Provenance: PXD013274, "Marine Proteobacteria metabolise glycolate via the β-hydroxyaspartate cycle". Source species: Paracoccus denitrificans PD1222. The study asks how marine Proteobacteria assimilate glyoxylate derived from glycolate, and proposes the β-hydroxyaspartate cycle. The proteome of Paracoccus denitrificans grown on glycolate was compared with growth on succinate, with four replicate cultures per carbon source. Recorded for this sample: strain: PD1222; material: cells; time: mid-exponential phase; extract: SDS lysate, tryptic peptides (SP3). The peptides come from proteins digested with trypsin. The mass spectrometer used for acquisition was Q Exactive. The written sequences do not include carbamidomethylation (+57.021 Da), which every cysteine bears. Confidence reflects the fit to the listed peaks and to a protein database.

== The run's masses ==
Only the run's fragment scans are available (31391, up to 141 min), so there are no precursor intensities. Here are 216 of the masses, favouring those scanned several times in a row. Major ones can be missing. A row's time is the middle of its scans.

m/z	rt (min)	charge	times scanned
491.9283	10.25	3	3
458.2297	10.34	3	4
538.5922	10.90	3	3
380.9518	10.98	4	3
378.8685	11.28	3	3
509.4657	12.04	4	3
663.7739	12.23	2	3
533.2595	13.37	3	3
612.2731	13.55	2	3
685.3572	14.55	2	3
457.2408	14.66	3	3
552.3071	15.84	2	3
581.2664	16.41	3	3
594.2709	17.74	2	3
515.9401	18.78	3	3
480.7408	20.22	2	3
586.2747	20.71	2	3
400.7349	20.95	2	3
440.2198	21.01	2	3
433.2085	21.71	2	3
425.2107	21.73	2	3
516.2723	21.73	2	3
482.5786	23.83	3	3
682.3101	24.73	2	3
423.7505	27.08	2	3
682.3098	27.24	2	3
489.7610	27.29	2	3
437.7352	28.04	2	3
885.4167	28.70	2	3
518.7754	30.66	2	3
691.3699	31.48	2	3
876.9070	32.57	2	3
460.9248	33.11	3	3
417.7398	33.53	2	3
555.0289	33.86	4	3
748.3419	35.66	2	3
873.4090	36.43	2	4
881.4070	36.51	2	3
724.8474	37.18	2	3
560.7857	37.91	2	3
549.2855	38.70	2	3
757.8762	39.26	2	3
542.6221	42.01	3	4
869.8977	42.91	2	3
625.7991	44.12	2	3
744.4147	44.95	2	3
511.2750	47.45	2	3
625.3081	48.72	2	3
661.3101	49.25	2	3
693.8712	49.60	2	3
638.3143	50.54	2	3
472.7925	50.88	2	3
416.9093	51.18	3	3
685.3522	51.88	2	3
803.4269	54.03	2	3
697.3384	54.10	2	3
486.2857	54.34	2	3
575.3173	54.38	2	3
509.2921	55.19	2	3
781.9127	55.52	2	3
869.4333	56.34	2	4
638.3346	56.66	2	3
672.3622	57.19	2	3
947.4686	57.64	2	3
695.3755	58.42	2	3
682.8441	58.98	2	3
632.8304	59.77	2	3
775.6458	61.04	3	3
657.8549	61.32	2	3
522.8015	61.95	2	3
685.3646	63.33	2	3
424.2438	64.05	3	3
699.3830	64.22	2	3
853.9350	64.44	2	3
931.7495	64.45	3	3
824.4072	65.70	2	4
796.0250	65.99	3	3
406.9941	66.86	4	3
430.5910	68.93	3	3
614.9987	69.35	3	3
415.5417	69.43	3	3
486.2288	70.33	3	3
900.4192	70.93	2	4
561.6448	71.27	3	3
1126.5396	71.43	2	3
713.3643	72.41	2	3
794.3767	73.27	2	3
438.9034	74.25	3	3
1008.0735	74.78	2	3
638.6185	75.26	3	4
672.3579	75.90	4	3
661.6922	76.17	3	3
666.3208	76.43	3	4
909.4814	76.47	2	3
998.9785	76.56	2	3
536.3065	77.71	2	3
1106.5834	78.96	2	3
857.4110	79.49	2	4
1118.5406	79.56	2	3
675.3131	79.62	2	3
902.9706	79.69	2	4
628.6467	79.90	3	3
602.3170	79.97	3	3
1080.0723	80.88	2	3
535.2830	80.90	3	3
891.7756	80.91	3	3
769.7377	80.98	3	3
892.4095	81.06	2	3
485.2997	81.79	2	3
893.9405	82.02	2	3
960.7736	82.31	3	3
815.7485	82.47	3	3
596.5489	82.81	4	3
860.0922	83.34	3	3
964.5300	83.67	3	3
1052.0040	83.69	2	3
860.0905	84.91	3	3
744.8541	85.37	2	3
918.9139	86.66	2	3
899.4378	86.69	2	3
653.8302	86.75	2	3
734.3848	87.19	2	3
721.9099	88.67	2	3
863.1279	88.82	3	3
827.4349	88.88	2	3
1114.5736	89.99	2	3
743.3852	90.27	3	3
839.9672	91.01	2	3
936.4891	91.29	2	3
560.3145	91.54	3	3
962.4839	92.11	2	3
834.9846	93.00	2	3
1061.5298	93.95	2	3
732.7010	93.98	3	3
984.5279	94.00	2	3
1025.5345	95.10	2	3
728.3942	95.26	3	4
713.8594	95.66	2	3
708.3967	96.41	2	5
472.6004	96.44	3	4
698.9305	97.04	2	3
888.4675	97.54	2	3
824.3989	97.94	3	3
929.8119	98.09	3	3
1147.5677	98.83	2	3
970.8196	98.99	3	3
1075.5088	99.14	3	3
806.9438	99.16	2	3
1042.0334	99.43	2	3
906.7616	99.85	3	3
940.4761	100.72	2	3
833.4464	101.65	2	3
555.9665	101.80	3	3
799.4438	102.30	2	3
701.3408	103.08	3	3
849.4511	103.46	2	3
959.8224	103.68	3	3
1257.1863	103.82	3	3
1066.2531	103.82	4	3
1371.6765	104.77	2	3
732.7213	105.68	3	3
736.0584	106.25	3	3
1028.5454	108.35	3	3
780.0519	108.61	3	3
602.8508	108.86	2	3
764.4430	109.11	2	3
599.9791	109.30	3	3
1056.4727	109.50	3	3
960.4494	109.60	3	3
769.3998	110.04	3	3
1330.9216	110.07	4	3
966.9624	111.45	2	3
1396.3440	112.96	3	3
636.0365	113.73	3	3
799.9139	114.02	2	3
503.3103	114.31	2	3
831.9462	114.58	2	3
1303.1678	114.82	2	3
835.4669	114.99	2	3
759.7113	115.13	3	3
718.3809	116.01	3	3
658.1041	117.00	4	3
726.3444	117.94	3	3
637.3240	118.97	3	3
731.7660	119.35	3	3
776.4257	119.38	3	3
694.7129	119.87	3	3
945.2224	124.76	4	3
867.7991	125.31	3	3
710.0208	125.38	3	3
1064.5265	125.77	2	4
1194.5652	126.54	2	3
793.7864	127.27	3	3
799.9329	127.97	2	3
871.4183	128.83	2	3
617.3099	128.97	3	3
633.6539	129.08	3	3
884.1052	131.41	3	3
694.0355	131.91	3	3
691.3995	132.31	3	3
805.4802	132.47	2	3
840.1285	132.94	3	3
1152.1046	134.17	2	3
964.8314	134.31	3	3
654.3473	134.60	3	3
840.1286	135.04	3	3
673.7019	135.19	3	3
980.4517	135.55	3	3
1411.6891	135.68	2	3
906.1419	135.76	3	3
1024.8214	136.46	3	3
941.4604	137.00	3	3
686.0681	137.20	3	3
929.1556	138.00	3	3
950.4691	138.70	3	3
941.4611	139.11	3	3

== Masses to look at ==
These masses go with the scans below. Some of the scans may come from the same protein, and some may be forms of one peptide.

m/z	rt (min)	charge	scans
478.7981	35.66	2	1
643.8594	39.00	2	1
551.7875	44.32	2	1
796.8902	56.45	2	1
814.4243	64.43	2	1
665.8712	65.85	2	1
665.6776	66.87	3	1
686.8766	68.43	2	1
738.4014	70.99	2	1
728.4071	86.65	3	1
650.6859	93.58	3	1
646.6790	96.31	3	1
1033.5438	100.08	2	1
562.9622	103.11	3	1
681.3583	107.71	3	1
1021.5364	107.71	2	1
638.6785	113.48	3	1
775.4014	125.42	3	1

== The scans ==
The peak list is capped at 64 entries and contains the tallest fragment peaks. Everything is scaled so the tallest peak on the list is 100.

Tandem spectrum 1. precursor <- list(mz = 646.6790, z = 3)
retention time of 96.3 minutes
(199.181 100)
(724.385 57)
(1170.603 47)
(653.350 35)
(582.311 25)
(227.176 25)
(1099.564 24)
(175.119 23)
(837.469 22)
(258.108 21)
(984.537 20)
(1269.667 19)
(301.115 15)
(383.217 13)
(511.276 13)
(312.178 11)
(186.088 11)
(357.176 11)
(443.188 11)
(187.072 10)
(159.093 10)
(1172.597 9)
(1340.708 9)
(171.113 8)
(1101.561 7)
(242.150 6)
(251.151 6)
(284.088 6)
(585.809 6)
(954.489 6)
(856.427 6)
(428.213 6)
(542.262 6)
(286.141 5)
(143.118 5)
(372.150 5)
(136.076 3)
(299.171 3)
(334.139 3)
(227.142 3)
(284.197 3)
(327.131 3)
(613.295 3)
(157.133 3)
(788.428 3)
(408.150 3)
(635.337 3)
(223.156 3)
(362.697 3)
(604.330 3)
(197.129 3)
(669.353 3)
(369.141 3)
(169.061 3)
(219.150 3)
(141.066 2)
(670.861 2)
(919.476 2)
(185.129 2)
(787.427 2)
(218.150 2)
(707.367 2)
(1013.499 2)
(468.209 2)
Annotation: int. IG-CO 143.12 | int. LA-CO 157.13 | int. IG 171.11 | y1 175.12 | int. LA 185.13 | int. GQ 186.09 | int. DA 187.07 | a2 199.18 | b2 227.18 | int. AAV 242.15 | int. DAA 258.11 | b3 284.20 | int. VAD 286.14 | int. IGQ 299.17 | int. GQD 301.12 | y2 312.18 | int. ADF 334.14 | int. DAAV 357.18 | y7^2 362.70 | int. GQDA 372.15 | y3 383.22 | y4 511.28 | y5 582.31 | y11^2 585.81 | y12^2 635.34 | y6 653.35 | b7 669.35 | y13^2 670.86 | y7 724.39 | y8 837.47 | y17^2 856.43 | b10 954.49 | y9 984.54 | y10 1099.56 | b11 1101.56 | y11 1170.60 | y12 1269.67 | y13 1340.71
Proposed sequence: IIGQDAAVADFLAAAQAHR
Estimated confidence: 0.99
Source protein: DNA polymerase III, delta prime subunit (Pden_2145, A1B3Z3)

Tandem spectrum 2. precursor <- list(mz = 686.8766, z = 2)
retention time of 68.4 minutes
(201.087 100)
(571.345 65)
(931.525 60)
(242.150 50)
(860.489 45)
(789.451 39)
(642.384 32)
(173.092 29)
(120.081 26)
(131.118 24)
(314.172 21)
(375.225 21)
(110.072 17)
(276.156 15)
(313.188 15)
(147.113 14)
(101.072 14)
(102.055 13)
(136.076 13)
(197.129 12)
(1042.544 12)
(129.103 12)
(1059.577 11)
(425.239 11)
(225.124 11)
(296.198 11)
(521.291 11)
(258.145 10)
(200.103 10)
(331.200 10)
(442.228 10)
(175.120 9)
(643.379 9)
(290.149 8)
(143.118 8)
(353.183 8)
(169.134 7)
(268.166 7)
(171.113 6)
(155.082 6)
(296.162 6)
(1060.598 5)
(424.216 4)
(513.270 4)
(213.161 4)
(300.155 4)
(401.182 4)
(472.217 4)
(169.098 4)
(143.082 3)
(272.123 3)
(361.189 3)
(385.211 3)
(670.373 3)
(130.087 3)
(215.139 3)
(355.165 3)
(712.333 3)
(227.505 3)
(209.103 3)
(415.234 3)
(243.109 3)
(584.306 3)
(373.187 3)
Annotation: Q immonium 101.07 | E immonium 102.06 | F immonium 120.08 | y1-H2O 129.10 | y1-NH3 130.09 | int. AA 143.08 | y1 147.11 | int. AP 169.10 | int. PV-CO 169.13 | a2 173.09 | int. PV 197.13 | int. QA 200.10 | b2 201.09 | int. LQ 242.15 | y2-H2O 258.15 | int. APV 268.17 | y2 276.16 | int. AAF 290.15 | b3-H2O 296.16 | int. PVV 296.20 | int. LQA 313.19 | b3 314.17 | int. AAFA 361.19 | y3 375.23 | int. FAPV 415.23 | b4-H2O 424.22 | int. PVVE 425.24 | b4 442.23 | b5 513.27 | y10-H2O^2 521.29 | y5 571.35 | b6 584.31 | y6 642.38 | y7 789.45 | y8 860.49 | y9 931.53 | y10-NH3 1042.54 | y10 1059.58
Proposed sequence: AELQAAFAPVVEK
Estimated confidence: 0.99
Source protein: TRAP dicarboxylate transporter, DctP subunit (Pden_3480, A1B7Q6)

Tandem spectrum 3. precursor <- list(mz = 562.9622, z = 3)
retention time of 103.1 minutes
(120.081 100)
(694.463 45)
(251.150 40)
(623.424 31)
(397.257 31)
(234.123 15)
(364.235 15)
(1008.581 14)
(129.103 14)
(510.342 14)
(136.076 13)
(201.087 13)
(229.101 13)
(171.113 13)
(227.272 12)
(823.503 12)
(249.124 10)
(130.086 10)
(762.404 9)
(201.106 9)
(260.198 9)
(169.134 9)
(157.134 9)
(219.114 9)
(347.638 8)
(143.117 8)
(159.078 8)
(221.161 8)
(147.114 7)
Annotation: F immonium 120.08 | y1-H2O 129.10 | y1-NH3 130.09 | y1 147.11 | a2 171.11 | int. AE 201.09 | int. PM-CO 201.11 | int. FA 219.11 | int. PM 229.10 | int. LH 251.15 | y2 260.20 | int. LLH 364.24 | y3 397.26 | y4 510.34 | y5 623.42 | y6 694.46 | y7 823.50 | y10 1008.58
Proposed sequence: TPMMFAGGAEALLHLK
Estimated confidence: 0.99
Source protein: SIS domain-containing protein (Pden_2473, A1B4W6)

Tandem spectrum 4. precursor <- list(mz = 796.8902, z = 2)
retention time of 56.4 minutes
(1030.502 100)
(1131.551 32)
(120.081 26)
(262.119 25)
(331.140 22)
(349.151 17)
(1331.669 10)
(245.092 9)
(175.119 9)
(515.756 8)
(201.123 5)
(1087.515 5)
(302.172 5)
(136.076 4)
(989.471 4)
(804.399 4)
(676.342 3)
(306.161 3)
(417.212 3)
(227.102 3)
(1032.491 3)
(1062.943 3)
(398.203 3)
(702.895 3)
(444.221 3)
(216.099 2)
Annotation: F immonium 120.08 | y1 175.12 | int. SL 201.12 | int. PE 227.10 | b2-NH3 245.09 | b2 262.12 | int. SLT 302.17 | y2 306.16 | b3-H2O 331.14 | b3 349.15 | b4-H2O 444.22 | y8^2 515.76 | y5 676.34 | y6 804.40 | y8 1030.50 | y9 1131.55 | y11 1331.67
Proposed sequence: FNSLTPEQQEIMR
Estimated confidence: 0.99
Source protein: TRAP dicarboxylate transporter, DctP subunit (Pden_3480, A1B7Q6)

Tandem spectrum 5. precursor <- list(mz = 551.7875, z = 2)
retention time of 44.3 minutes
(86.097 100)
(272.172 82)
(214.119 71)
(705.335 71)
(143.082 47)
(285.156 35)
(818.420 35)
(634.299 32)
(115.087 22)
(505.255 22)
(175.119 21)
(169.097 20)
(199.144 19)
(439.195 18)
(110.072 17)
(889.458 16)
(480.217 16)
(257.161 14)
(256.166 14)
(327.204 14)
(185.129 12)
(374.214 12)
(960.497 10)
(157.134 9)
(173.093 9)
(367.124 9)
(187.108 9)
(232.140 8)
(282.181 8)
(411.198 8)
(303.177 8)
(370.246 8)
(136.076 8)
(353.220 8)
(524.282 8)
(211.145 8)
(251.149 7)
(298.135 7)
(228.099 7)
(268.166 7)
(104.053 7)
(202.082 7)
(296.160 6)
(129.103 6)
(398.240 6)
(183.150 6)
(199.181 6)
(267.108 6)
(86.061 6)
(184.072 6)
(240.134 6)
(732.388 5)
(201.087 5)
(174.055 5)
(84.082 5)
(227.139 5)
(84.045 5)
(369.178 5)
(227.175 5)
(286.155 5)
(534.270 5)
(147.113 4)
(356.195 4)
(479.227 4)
Annotation: E-H2O immonium 84.05 | L/I immonium 86.10 | M immonium 104.05 | a2 115.09 | b2 143.08 | int. AL-CO 157.13 | int. AE-CO 173.09 | y1 175.12 | int. AL 185.13 | int. AE 201.09 | b3 214.12 | y2 232.14 | int. AAL 256.17 | a4 257.16 | b4 285.16 | y3-NH3 286.16 | y3 303.18 | int. AAAL 327.20 | a5 370.25 | y4 374.21 | b5 398.24 | y5 505.26 | y6 634.30 | y7 705.34 | y8 818.42 | y9 889.46 | y10 960.50
Proposed sequence: AAAALAEMAAGR
Estimated confidence: 0.99
Source protein: DNA polymerase III, delta prime subunit (Pden_2145, A1B3Z3)

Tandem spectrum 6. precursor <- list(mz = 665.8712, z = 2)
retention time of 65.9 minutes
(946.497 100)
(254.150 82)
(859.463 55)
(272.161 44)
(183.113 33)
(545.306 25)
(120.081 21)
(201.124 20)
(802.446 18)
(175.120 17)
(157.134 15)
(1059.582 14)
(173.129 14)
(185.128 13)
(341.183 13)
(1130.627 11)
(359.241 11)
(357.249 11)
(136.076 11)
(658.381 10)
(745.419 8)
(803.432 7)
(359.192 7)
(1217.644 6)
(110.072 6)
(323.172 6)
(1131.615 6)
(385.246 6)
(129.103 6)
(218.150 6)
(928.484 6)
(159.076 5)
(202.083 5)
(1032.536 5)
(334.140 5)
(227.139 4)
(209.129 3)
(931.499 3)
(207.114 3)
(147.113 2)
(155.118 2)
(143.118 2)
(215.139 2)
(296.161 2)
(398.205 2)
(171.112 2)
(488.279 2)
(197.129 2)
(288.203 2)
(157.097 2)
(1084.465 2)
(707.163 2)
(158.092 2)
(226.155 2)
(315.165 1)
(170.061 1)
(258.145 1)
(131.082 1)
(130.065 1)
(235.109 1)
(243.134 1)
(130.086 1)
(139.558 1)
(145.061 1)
Annotation: int. SA-CO 131.08 | int. IG-CO 143.12 | int. SG 145.06 | int. AL-CO 157.13 | y1-NH3 158.09 | int. SA 159.08 | int. IG 171.11 | a2 173.13 | y1 175.12 | b2-H2O 183.11 | int. AL 185.13 | b2 201.12 | int. SGG 202.08 | b3-H2O 254.15 | int. LSG 258.15 | b3 272.16 | y2 288.20 | int. LSGG 315.17 | a4 357.25 | int. SALS 359.19 | y3 359.24 | b4 385.25 | y4 488.28 | y5 545.31 | y6 658.38 | y7 745.42 | y8 802.45 | y9 859.46 | y10-H2O 928.48 | y10 946.50 | y11 1059.58 | y12 1130.63 | y13 1217.64
Proposed sequence: LSALSGGSIGEALR
Estimated confidence: 0.99
Source protein: DNA polymerase III, delta prime subunit (Pden_2145, A1B3Z3)

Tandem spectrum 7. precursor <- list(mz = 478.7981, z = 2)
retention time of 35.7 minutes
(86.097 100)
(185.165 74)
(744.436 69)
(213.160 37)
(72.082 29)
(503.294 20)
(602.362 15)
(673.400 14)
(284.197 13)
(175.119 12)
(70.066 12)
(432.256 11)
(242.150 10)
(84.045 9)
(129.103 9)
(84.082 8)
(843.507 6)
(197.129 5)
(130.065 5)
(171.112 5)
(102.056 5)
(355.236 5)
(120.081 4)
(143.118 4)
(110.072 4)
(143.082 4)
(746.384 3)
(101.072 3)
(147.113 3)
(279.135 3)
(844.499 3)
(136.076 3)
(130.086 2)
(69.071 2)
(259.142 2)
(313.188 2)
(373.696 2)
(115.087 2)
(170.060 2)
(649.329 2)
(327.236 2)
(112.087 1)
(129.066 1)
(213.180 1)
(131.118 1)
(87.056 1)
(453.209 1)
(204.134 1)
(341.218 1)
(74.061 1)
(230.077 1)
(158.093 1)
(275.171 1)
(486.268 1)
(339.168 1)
Annotation: V immonium 72.08 | T immonium 74.06 | L/I immonium 86.10 | int. AG-CO 101.07 | R-NH3 immonium 112.09 | int. AA-CO 115.09 | int. AG 129.07 | int. AA 143.08 | int. VA-CO 143.12 | y1-NH3 158.09 | int. VA 171.11 | y1 175.12 | a2 185.17 | b2 213.16 | int. VAA 242.15 | y2-NH3 259.14 | b3 284.20 | int. AAVA 313.19 | int. VAAV 341.22 | b4 355.24 | y4 432.26 | y5-NH3 486.27 | y5 503.29 | y6 602.36 | y7 673.40 | y8 744.44 | y9 843.51
Proposed sequence: IVAAVAGVTR
Estimated confidence: 0.99
Source protein: SIS domain-containing protein (Pden_2473, A1B4W6)

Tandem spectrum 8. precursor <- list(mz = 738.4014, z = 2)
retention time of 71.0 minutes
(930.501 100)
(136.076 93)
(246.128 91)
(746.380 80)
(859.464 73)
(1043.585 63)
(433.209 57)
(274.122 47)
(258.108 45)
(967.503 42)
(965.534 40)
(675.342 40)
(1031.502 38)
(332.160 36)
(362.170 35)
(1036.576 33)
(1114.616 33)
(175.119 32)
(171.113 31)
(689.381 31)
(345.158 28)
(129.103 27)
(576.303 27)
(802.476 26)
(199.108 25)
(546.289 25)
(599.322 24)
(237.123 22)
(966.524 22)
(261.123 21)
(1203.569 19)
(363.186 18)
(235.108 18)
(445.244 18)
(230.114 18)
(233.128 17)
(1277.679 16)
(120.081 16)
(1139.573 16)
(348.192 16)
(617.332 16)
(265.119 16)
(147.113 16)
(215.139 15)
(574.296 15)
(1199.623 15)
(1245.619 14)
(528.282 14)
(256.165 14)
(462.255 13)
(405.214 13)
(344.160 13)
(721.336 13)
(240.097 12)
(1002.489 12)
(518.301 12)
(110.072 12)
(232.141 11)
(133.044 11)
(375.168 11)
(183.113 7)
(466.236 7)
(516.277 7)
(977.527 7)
Annotation: Y immonium 136.08 | a2 171.11 | y1 175.12 | b2 199.11 | int. QE-CO 230.11 | int. PY-CO 233.13 | int. YA 235.11 | int. QE-H2O 240.10 | int. ALA 256.17 | int. QE 258.11 | int. PY 261.12 | int. PYA 332.16 | b3-H2O 344.16 | int. YAL 348.19 | b3 362.17 | a4 405.21 | b4 433.21 | int. PYAL 445.24 | a5 518.30 | b5-H2O 528.28 | b5 546.29 | y5 574.30 | b6-H2O 599.32 | b6 617.33 | y6 675.34 | y7 746.38 | y8 859.46 | y9 930.50 | y10 1043.59 | y11 1114.62 | y12 1277.68
Proposed sequence: TPYALAIATAAQER
Estimated confidence: 0.90
Source protein: SIS domain-containing protein (Pden_2473, A1B4W6)

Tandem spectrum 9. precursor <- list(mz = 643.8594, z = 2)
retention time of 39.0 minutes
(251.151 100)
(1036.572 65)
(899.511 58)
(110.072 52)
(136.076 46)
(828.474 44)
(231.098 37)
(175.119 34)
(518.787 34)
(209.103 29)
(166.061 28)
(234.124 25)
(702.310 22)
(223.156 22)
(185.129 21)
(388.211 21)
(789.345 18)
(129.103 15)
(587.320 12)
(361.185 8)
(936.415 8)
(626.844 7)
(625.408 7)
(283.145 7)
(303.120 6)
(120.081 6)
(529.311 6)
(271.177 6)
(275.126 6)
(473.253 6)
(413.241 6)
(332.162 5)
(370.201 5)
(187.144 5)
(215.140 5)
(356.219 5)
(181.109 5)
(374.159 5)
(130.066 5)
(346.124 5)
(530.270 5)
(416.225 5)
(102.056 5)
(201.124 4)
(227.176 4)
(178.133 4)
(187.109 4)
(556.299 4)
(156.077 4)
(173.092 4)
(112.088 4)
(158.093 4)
Annotation: H immonium 110.07 | R-NH3 immonium 112.09 | y1-NH3 158.09 | y1 175.12 | int. HA-CO 181.11 | int. IS 201.12 | int. HA 209.10 | a2 223.16 | int. LI 227.18 | b2 251.15 | int. HH 275.13 | b3-H2O 370.20 | b3 388.21 | y4 416.23 | y9^2 518.79 | y5 529.31 | y10^2 587.32 | y7 828.47 | y8 899.51 | y9 1036.57
Proposed sequence: LHHAWLISGPR
Estimated confidence: 0.99
Source protein: DNA polymerase III, delta prime subunit (Pden_2145, A1B3Z3)

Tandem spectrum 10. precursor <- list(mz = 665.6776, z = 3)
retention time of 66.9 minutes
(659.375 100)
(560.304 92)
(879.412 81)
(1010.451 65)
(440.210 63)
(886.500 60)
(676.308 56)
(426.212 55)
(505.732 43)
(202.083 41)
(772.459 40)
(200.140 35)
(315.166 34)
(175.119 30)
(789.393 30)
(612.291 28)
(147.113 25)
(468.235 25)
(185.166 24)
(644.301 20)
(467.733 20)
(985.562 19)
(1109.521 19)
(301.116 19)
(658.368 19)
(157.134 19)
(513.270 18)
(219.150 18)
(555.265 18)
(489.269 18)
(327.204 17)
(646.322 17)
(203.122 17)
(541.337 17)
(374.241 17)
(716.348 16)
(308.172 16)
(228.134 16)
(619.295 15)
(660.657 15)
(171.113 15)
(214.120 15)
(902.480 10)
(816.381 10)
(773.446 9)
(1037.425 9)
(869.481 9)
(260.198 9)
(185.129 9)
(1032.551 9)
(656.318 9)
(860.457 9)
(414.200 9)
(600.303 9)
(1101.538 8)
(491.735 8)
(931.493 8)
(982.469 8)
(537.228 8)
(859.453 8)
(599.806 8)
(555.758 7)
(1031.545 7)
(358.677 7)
Annotation: y1 147.11 | b2 171.11 | int. NL-CO 200.14 | int. VN 214.12 | int. NL 228.13 | y2 260.20 | int. ADN 301.12 | b3 308.17 | int. VNL 327.20 | b7^2 358.68 | y3 374.24 | int. ADNI 414.20 | b8^2 440.21 | y4 489.27 | b9^2 505.73 | b10^2 555.27 | y5 560.30 | b11^2 612.29 | y6 659.38 | b7 716.35 | y7 772.46 | y8-NH3 869.48 | b8 879.41 | y8 886.50 | y9 985.56 | b9 1010.45 | b10 1109.52
Proposed sequence: LGHVHDGYMVNLVADNIK
Estimated confidence: 0.99
Source protein: SIS domain-containing protein (Pden_2473, A1B4W6)
Further peaks fit a co-eluting peptide: SNILLIGPTGCGK (2+), giving b2 202.08 | b3 315.17 | b5 541.34 | y7 676.31 | y8 789.39 | y9 902.48

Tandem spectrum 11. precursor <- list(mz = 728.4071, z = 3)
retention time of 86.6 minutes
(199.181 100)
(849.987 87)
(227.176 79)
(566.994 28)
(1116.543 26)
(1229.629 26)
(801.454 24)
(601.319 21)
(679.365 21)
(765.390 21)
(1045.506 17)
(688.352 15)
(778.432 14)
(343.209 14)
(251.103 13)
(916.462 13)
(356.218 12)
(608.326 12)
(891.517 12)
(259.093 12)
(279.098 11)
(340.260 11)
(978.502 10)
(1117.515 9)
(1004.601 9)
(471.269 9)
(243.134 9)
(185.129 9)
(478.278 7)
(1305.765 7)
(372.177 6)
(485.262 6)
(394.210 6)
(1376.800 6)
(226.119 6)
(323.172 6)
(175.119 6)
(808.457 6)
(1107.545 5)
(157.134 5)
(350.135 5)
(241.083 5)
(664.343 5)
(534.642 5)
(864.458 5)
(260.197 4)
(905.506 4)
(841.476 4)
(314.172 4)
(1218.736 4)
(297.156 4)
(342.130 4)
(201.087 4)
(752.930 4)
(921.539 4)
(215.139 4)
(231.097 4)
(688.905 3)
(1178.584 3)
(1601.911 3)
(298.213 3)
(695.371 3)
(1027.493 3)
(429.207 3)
Annotation: y1 175.12 | a2 199.18 | int. TL 215.14 | int. PQ 226.12 | b2 227.18 | int. EE-CO 231.10 | int. EE-H2O 241.08 | int. LE 243.13 | int. EE 259.09 | int. PQA 297.16 | int. PPQ 323.17 | int. LLL 340.26 | y3 343.21 | b3 356.22 | int. LEE 372.18 | int. PPQA 394.21 | y4 471.27 | b4 485.26 | y5 608.33 | b6 679.37 | y13^2 688.91 | y14^2 752.93 | y7 778.43 | y15^2 801.45 | y16-NH3^2 841.48 | y16^2 849.99 | y8 891.52 | y17-H2O^2 905.51 | y9 1004.60 | y11 1218.74 | y12 1305.77 | y13 1376.80 | y15 1601.91
Proposed sequence: LLEEPPQASTLLLVAHQPAR
Estimated confidence: 0.90
Source protein: DNA polymerase III, delta prime subunit (Pden_2145, A1B3Z3)
Further peaks fit a co-eluting peptide: DYAENVTADFGVR (2+), giving b2 279.10 | b3 350.14 | y4 478.28 | y6 664.34 | y7 765.39 | y8 864.46 | y9 978.50 | y10 1107.55 | y11 1178.58

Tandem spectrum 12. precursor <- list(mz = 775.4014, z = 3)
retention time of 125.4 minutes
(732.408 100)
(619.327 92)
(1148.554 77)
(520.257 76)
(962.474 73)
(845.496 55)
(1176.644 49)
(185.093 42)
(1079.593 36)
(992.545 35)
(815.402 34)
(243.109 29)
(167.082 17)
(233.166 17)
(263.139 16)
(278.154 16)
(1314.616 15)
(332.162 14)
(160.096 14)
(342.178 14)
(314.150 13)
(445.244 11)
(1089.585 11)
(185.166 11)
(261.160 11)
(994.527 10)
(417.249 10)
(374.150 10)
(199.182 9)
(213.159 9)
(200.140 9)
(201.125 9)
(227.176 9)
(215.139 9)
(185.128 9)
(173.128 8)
Annotation: int. PS-H2O 167.08 | int. SL-CO 173.13 | int. PS 185.09 | int. LV-CO 185.17 | int. LL-CO 199.18 | int. SL 201.13 | int. LV 213.16 | int. LT 215.14 | int. LL 227.18 | int. FL-CO 233.17 | int. NQ 243.11 | int. FL 261.16 | y2 278.15 | int. PSF-H2O 314.15 | int. PSF 332.16 | int. VNQ 342.18 | int. NQM 374.15 | int. PSFL 445.24 | y4 520.26 | y5 619.33 | y6 732.41 | b8 815.40 | y7 845.50 | b9 962.47 | y9 1079.59 | b10 1148.55 | y10 1176.64 | b12-H2O 1314.62
Proposed sequence: GVSLTGHYFWPSFLLVNQMK
Estimated confidence: 0.99
Source protein: TRAP dicarboxylate transporter, DctP subunit (Pden_3480, A1B7Q6)

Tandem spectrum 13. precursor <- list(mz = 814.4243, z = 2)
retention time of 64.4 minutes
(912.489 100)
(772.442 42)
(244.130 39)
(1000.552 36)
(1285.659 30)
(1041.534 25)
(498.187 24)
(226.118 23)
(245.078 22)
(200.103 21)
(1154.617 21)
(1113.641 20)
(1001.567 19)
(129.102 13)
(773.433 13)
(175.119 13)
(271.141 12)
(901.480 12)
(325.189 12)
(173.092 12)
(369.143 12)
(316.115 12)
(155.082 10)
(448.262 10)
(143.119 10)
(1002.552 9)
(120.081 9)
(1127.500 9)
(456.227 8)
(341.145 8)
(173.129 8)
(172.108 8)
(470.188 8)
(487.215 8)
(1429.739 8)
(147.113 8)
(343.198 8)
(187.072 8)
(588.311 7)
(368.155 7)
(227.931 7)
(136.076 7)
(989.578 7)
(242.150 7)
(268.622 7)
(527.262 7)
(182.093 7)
Annotation: y1-H2O 129.10 | y1 147.11 | a2 172.11 | b2-H2O 182.09 | b2 200.10 | b3 271.14 | int. ADE 316.12 | int. PQV 325.19 | b4-H2O 368.16 | b4-NH3 369.14 | y4 448.26 | int. PQVM 456.23 | b5-NH3 498.19 | int. PQVMA 527.26 | y7 772.44 | y8 901.48 | y9 1000.55 | y10 1113.64
Proposed sequence: QAADEIVEPQVMAVK
Estimated confidence: 0.99
Source protein: TRAP dicarboxylate transporter, DctP subunit (Pden_3480, A1B7Q6)
Further peaks fit a co-eluting peptide: TAAVMLEPVQGEGGIR (2+), giving b2 173.09 | y1 175.12 | b3 244.13 | b4 343.20 | y6 588.31 | b9 912.49 | y10 1041.53 | y11 1154.62 | y12 1285.66

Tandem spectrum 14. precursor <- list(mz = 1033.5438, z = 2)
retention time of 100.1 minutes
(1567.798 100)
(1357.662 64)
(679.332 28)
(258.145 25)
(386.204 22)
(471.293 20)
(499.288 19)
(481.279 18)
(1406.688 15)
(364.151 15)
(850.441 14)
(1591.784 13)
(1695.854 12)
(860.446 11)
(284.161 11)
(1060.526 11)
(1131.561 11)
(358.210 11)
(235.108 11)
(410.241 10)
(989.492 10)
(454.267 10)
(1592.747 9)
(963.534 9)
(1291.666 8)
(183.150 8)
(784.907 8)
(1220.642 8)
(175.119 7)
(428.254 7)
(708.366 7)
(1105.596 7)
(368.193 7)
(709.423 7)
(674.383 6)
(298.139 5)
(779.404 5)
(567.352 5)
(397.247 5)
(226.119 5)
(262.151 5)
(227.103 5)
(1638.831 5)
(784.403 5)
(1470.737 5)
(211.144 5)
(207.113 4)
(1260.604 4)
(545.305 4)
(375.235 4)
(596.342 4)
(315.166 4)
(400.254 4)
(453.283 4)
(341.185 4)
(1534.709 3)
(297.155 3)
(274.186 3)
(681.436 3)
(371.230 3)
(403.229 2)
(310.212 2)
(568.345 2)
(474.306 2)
Annotation: y1 175.12 | int. PL-CO 183.15 | int. PL 211.14 | int. GAP 226.12 | int. PE 227.10 | b3 258.15 | y2 262.15 | int. PEA 298.14 | y3-NH3 358.21 | b4 371.23 | y3 375.24 | a5 400.25 | b5-H2O 410.24 | b5 428.25 | a6 471.29 | y4 474.31 | b6-H2O 481.28 | b6 499.29 | a7 568.35 | b7 596.34 | y6 674.38 | y13^2 679.33 | b8 709.42 | y15^2 784.40 | y15^2+i 784.91 | y8 860.45 | y9 989.49 | y10 1060.53 | y11 1131.56 | y12 1260.60 | y13 1357.66 | y14 1470.74 | y15 1567.80 | y16 1638.83 | y17 1695.85
Proposed sequence: SGLLGAPLPEAAEGEAEVLSR
Estimated confidence: 0.99
Source protein: DNA polymerase III, delta prime subunit (Pden_2145, A1B3Z3)
Further peaks fit a co-eluting peptide: YAELGQDADAAIAAYAAEVR (2+), giving b2 235.11 | y2 274.19 | b3 364.15 | y3 403.23 | y5 545.31 | y6 708.37 | y7 779.40 | y8 850.44 | y11 1105.60 | y13 1291.67 | y14 1406.69

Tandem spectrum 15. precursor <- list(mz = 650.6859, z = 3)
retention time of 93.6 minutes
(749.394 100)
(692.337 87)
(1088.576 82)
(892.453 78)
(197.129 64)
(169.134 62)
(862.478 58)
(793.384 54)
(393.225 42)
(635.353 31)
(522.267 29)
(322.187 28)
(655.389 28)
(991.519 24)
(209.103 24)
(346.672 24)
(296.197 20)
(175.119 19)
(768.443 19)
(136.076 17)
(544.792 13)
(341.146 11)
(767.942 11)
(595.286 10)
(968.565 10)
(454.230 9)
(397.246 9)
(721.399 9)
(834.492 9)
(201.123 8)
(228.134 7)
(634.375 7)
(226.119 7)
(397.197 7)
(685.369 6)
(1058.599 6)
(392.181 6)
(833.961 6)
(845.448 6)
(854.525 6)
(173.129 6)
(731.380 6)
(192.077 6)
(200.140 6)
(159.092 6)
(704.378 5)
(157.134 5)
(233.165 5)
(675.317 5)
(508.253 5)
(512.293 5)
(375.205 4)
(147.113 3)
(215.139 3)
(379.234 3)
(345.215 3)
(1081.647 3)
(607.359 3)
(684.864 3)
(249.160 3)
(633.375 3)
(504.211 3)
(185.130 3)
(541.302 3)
Annotation: int. LA-CO 157.13 | int. PV-CO 169.13 | int. VT-CO 173.13 | y1 175.12 | int. LA 185.13 | int. PV 197.13 | int. LN-CO 200.14 | int. VT 201.12 | b2 209.10 | int. LN 228.13 | int. PVV 296.20 | b3 322.19 | y6^2 346.67 | b7^2 375.21 | b4 393.23 | y7^2 397.20 | int. PVVT 397.25 | y4 508.25 | b5 522.27 | y10^2 544.79 | y5 595.29 | a6 607.36 | b6 635.35 | y6-NH3 675.32 | y6 692.34 | a7 721.40 | b7-H2O 731.38 | b7 749.39 | y7 793.38 | b8-NH3 845.45 | b8 862.48 | y8 892.45 | y9 991.52 | b10 1058.60 | y10 1088.58
Proposed sequence: AHLAELNIPVVTPSDAFR
Estimated confidence: 0.99
Source protein: TRAP dicarboxylate transporter, DctP subunit (Pden_3480, A1B7Q6)

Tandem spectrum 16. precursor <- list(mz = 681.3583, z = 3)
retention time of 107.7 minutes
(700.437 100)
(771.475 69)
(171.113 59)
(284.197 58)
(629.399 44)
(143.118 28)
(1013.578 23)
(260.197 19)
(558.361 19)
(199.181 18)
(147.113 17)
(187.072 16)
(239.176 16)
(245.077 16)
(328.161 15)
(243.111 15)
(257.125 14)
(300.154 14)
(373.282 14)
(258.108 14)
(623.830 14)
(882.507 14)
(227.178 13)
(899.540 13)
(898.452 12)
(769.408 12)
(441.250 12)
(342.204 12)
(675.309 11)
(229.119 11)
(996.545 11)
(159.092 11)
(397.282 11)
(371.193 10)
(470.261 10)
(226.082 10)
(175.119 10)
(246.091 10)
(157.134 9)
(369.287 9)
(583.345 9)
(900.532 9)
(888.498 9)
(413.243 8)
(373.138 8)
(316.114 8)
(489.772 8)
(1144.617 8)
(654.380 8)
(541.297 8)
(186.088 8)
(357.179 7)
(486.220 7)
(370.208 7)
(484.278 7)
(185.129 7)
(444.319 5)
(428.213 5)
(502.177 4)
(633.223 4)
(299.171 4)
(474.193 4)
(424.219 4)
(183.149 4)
Annotation: a2 143.12 | y1 147.11 | int. AI-CO 157.13 | b2 171.11 | int. AI 185.13 | int. AN 186.09 | int. DA 187.07 | int. II-CO 199.18 | int. II 227.18 | int. ID 229.12 | int. NQ 243.11 | int. DE 245.08 | int. MN 246.09 | int. AAN 257.13 | int. DAA 258.11 | y2 260.20 | b3 284.20 | int. NAL 299.17 | int. IDA 300.15 | int. ADE 316.11 | int. AAAN 328.16 | int. IID 342.20 | a4 369.29 | int. ANAL 370.21 | int. IDAA 371.19 | int. DAAD 373.14 | y3 373.28 | b4 397.28 | int. AIID 413.24 | y4 444.32 | y5 558.36 | b6 583.35 | y6 629.40 | b7 654.38 | y7 700.44 | b8 769.41 | y8 771.48 | y9-NH3 882.51 | b9 898.45 | y9 899.54 | y10-NH3 996.55 | y10 1013.58 | y11 1144.62
Proposed sequence: VAIIDAADEMNQAAANALLK
Estimated confidence: 0.99
Source protein: DNA polymerase III, delta prime subunit (Pden_2145, A1B3Z3)

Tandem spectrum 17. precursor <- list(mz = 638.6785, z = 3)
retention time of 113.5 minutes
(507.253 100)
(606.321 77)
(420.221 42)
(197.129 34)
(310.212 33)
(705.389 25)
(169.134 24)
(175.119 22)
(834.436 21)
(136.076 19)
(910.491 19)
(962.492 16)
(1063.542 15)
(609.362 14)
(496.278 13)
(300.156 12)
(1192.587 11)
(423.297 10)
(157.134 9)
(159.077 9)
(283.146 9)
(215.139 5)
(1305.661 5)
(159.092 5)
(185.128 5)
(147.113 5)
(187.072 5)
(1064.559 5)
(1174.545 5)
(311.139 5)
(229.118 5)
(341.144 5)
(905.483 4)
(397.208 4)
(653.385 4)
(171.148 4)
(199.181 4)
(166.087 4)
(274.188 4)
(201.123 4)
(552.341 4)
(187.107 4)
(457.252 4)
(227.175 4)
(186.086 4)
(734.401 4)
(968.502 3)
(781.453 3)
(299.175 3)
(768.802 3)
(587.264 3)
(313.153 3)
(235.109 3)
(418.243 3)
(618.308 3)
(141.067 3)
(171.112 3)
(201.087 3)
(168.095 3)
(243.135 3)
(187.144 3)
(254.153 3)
Annotation: a2 159.08 | int. PV-CO 169.13 | y1 175.12 | b2 187.07 | int. VS 187.11 | int. PV 197.13 | int. LI-CO 199.18 | int. AE 201.09 | int. DI-CO 201.12 | int. IE-CO 215.14 | int. LI 227.18 | int. DI 229.12 | int. IE 243.14 | b3 300.16 | int. IPV 310.21 | b4 397.21 | y4 420.22 | int. IPVL 423.30 | b5 496.28 | y5 507.25 | int. PVLIE 552.34 | y6 606.32 | b6 609.36 | int. PVLIET 653.39 | y7 705.39 | y8 834.44 | y10 962.49 | y11 1063.54 | y12 1192.59 | y13 1305.66
Proposed sequence: ADIPVLIETGAEVVSGSTR
Estimated confidence: 0.99
Source protein: SIS domain-containing protein (Pden_2473, A1B4W6)

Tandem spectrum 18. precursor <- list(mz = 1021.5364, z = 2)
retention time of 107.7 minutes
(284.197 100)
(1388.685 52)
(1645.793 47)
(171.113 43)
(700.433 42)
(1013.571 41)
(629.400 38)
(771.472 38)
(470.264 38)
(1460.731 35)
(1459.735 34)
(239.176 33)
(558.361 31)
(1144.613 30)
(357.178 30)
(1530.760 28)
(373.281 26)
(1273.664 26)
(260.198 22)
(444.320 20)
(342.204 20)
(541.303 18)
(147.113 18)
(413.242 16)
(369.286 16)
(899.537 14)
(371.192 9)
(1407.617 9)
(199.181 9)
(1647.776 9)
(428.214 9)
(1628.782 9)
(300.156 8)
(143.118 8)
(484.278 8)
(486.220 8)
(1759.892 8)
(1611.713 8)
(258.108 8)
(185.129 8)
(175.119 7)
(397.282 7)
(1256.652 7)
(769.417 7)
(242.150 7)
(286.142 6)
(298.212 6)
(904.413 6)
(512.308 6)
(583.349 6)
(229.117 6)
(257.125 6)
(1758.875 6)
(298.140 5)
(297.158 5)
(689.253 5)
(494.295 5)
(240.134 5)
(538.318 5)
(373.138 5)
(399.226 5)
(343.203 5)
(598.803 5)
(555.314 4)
The same neutral mass as scan 16, at another charge and at about the same time. Recurring here: scan 16's y4, y5, y6, y7, y8, y9, y10 and y11.
Annotation: a2 143.12 | y1 147.11 | b2 171.11 | int. AI 185.13 | int. ID 229.12 | int. AAN 257.13 | int. DAA 258.11 | y2 260.20 | b3 284.20 | int. AII 298.21 | int. IDA 300.16 | int. IID 342.20 | a4 369.29 | int. IDAA 371.19 | int. DAAD 373.14 | y3 373.28 | b4 397.28 | int. AIID 413.24 | y4 444.32 | b5-H2O 494.30 | b5 512.31 | y5 558.36 | b6 583.35 | y6 629.40 | y7 700.43 | b8 769.42 | y8 771.47 | y9 899.54 | y10 1013.57 | y11 1144.61 | y12 1273.66 | y13 1388.69 | y14 1459.74 | y14+i 1460.73 | y15 1530.76 | y16-NH3 1628.78 | y16 1645.79 | y17 1758.88 | y17+i 1759.89
Proposed sequence: VAIIDAADEMNQAAANALLK
Estimated confidence: 0.99
Source protein: DNA polymerase III, delta prime subunit (Pden_2145, A1B3Z3)

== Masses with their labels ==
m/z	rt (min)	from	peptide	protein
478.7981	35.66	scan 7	IVAAVAGVTR	SIS domain-containing protein (A1B4W6)
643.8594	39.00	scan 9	LHHAWLISGPR	DNA polymerase III, delta prime subunit (A1B3Z3)
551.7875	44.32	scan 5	AAAALAEMAAGR	DNA polymerase III, delta prime subunit (A1B3Z3)
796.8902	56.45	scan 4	FNSLTPEQQEIMR	TRAP dicarboxylate transporter, DctP subunit (A1B7Q6)
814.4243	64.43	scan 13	QAADEIVEPQVMAVK	TRAP dicarboxylate transporter, DctP subunit (A1B7Q6)
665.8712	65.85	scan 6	LSALSGGSIGEALR	DNA polymerase III, delta prime subunit (A1B3Z3)
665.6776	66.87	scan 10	LGHVHDGYMVNLVADNIK	SIS domain-containing protein (A1B4W6)
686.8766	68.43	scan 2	AELQAAFAPVVEK	TRAP dicarboxylate transporter, DctP subunit (A1B7Q6)
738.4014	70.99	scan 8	TPYALAIATAAQER	SIS domain-containing protein (A1B4W6)
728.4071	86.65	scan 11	LLEEPPQASTLLLVAHQPAR	DNA polymerase III, delta prime subunit (A1B3Z3)
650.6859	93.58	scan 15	AHLAELNIPVVTPSDAFR	TRAP dicarboxylate transporter, DctP subunit (A1B7Q6)
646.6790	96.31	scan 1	IIGQDAAVADFLAAAQAHR	DNA polymerase III, delta prime subunit (A1B3Z3)
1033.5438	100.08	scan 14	SGLLGAPLPEAAEGEAEVLSR	DNA polymerase III, delta prime subunit (A1B3Z3)
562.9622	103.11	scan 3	TPMMFAGGAEALLHLK	SIS domain-containing protein (A1B4W6)
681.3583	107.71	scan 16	VAIIDAADEMNQAAANALLK	DNA polymerase III, delta prime subunit (A1B3Z3)
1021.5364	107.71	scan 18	VAIIDAADEMNQAAANALLK	DNA polymerase III, delta prime subunit (A1B3Z3)
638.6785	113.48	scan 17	ADIPVLIETGAEVVSGSTR	SIS domain-containing protein (A1B4W6)
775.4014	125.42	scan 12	GVSLTGHYFWPSFLLVNQMK	TRAP dicarboxylate transporter, DctP subunit (A1B7Q6)

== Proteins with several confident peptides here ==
- Scans 1, 5, 6, 9, 11, 14, 16 and 18: 7 peptides of DNA polymerase III, delta prime subunit (Pden_2145, A1B3Z3). These scans cover residues 29-58, 143-182, 220-233, 260-271 and 296-316 of its 365 residues.
- Scans 2, 4, 12, 13 and 15: 5 peptides of TRAP dicarboxylate transporter, DctP subunit (Pden_3480, A1B7Q6). These scans cover residues 222-269 and 277-307 of its 330 residues.
- Scans 3, 7, 8, 10 and 17: 5 peptides of SIS domain-containing protein (Pden_2473, A1B4W6). These scans cover residues 93-108, 142-155, 174-192, 214-231 and 239-248 of its 292 residues.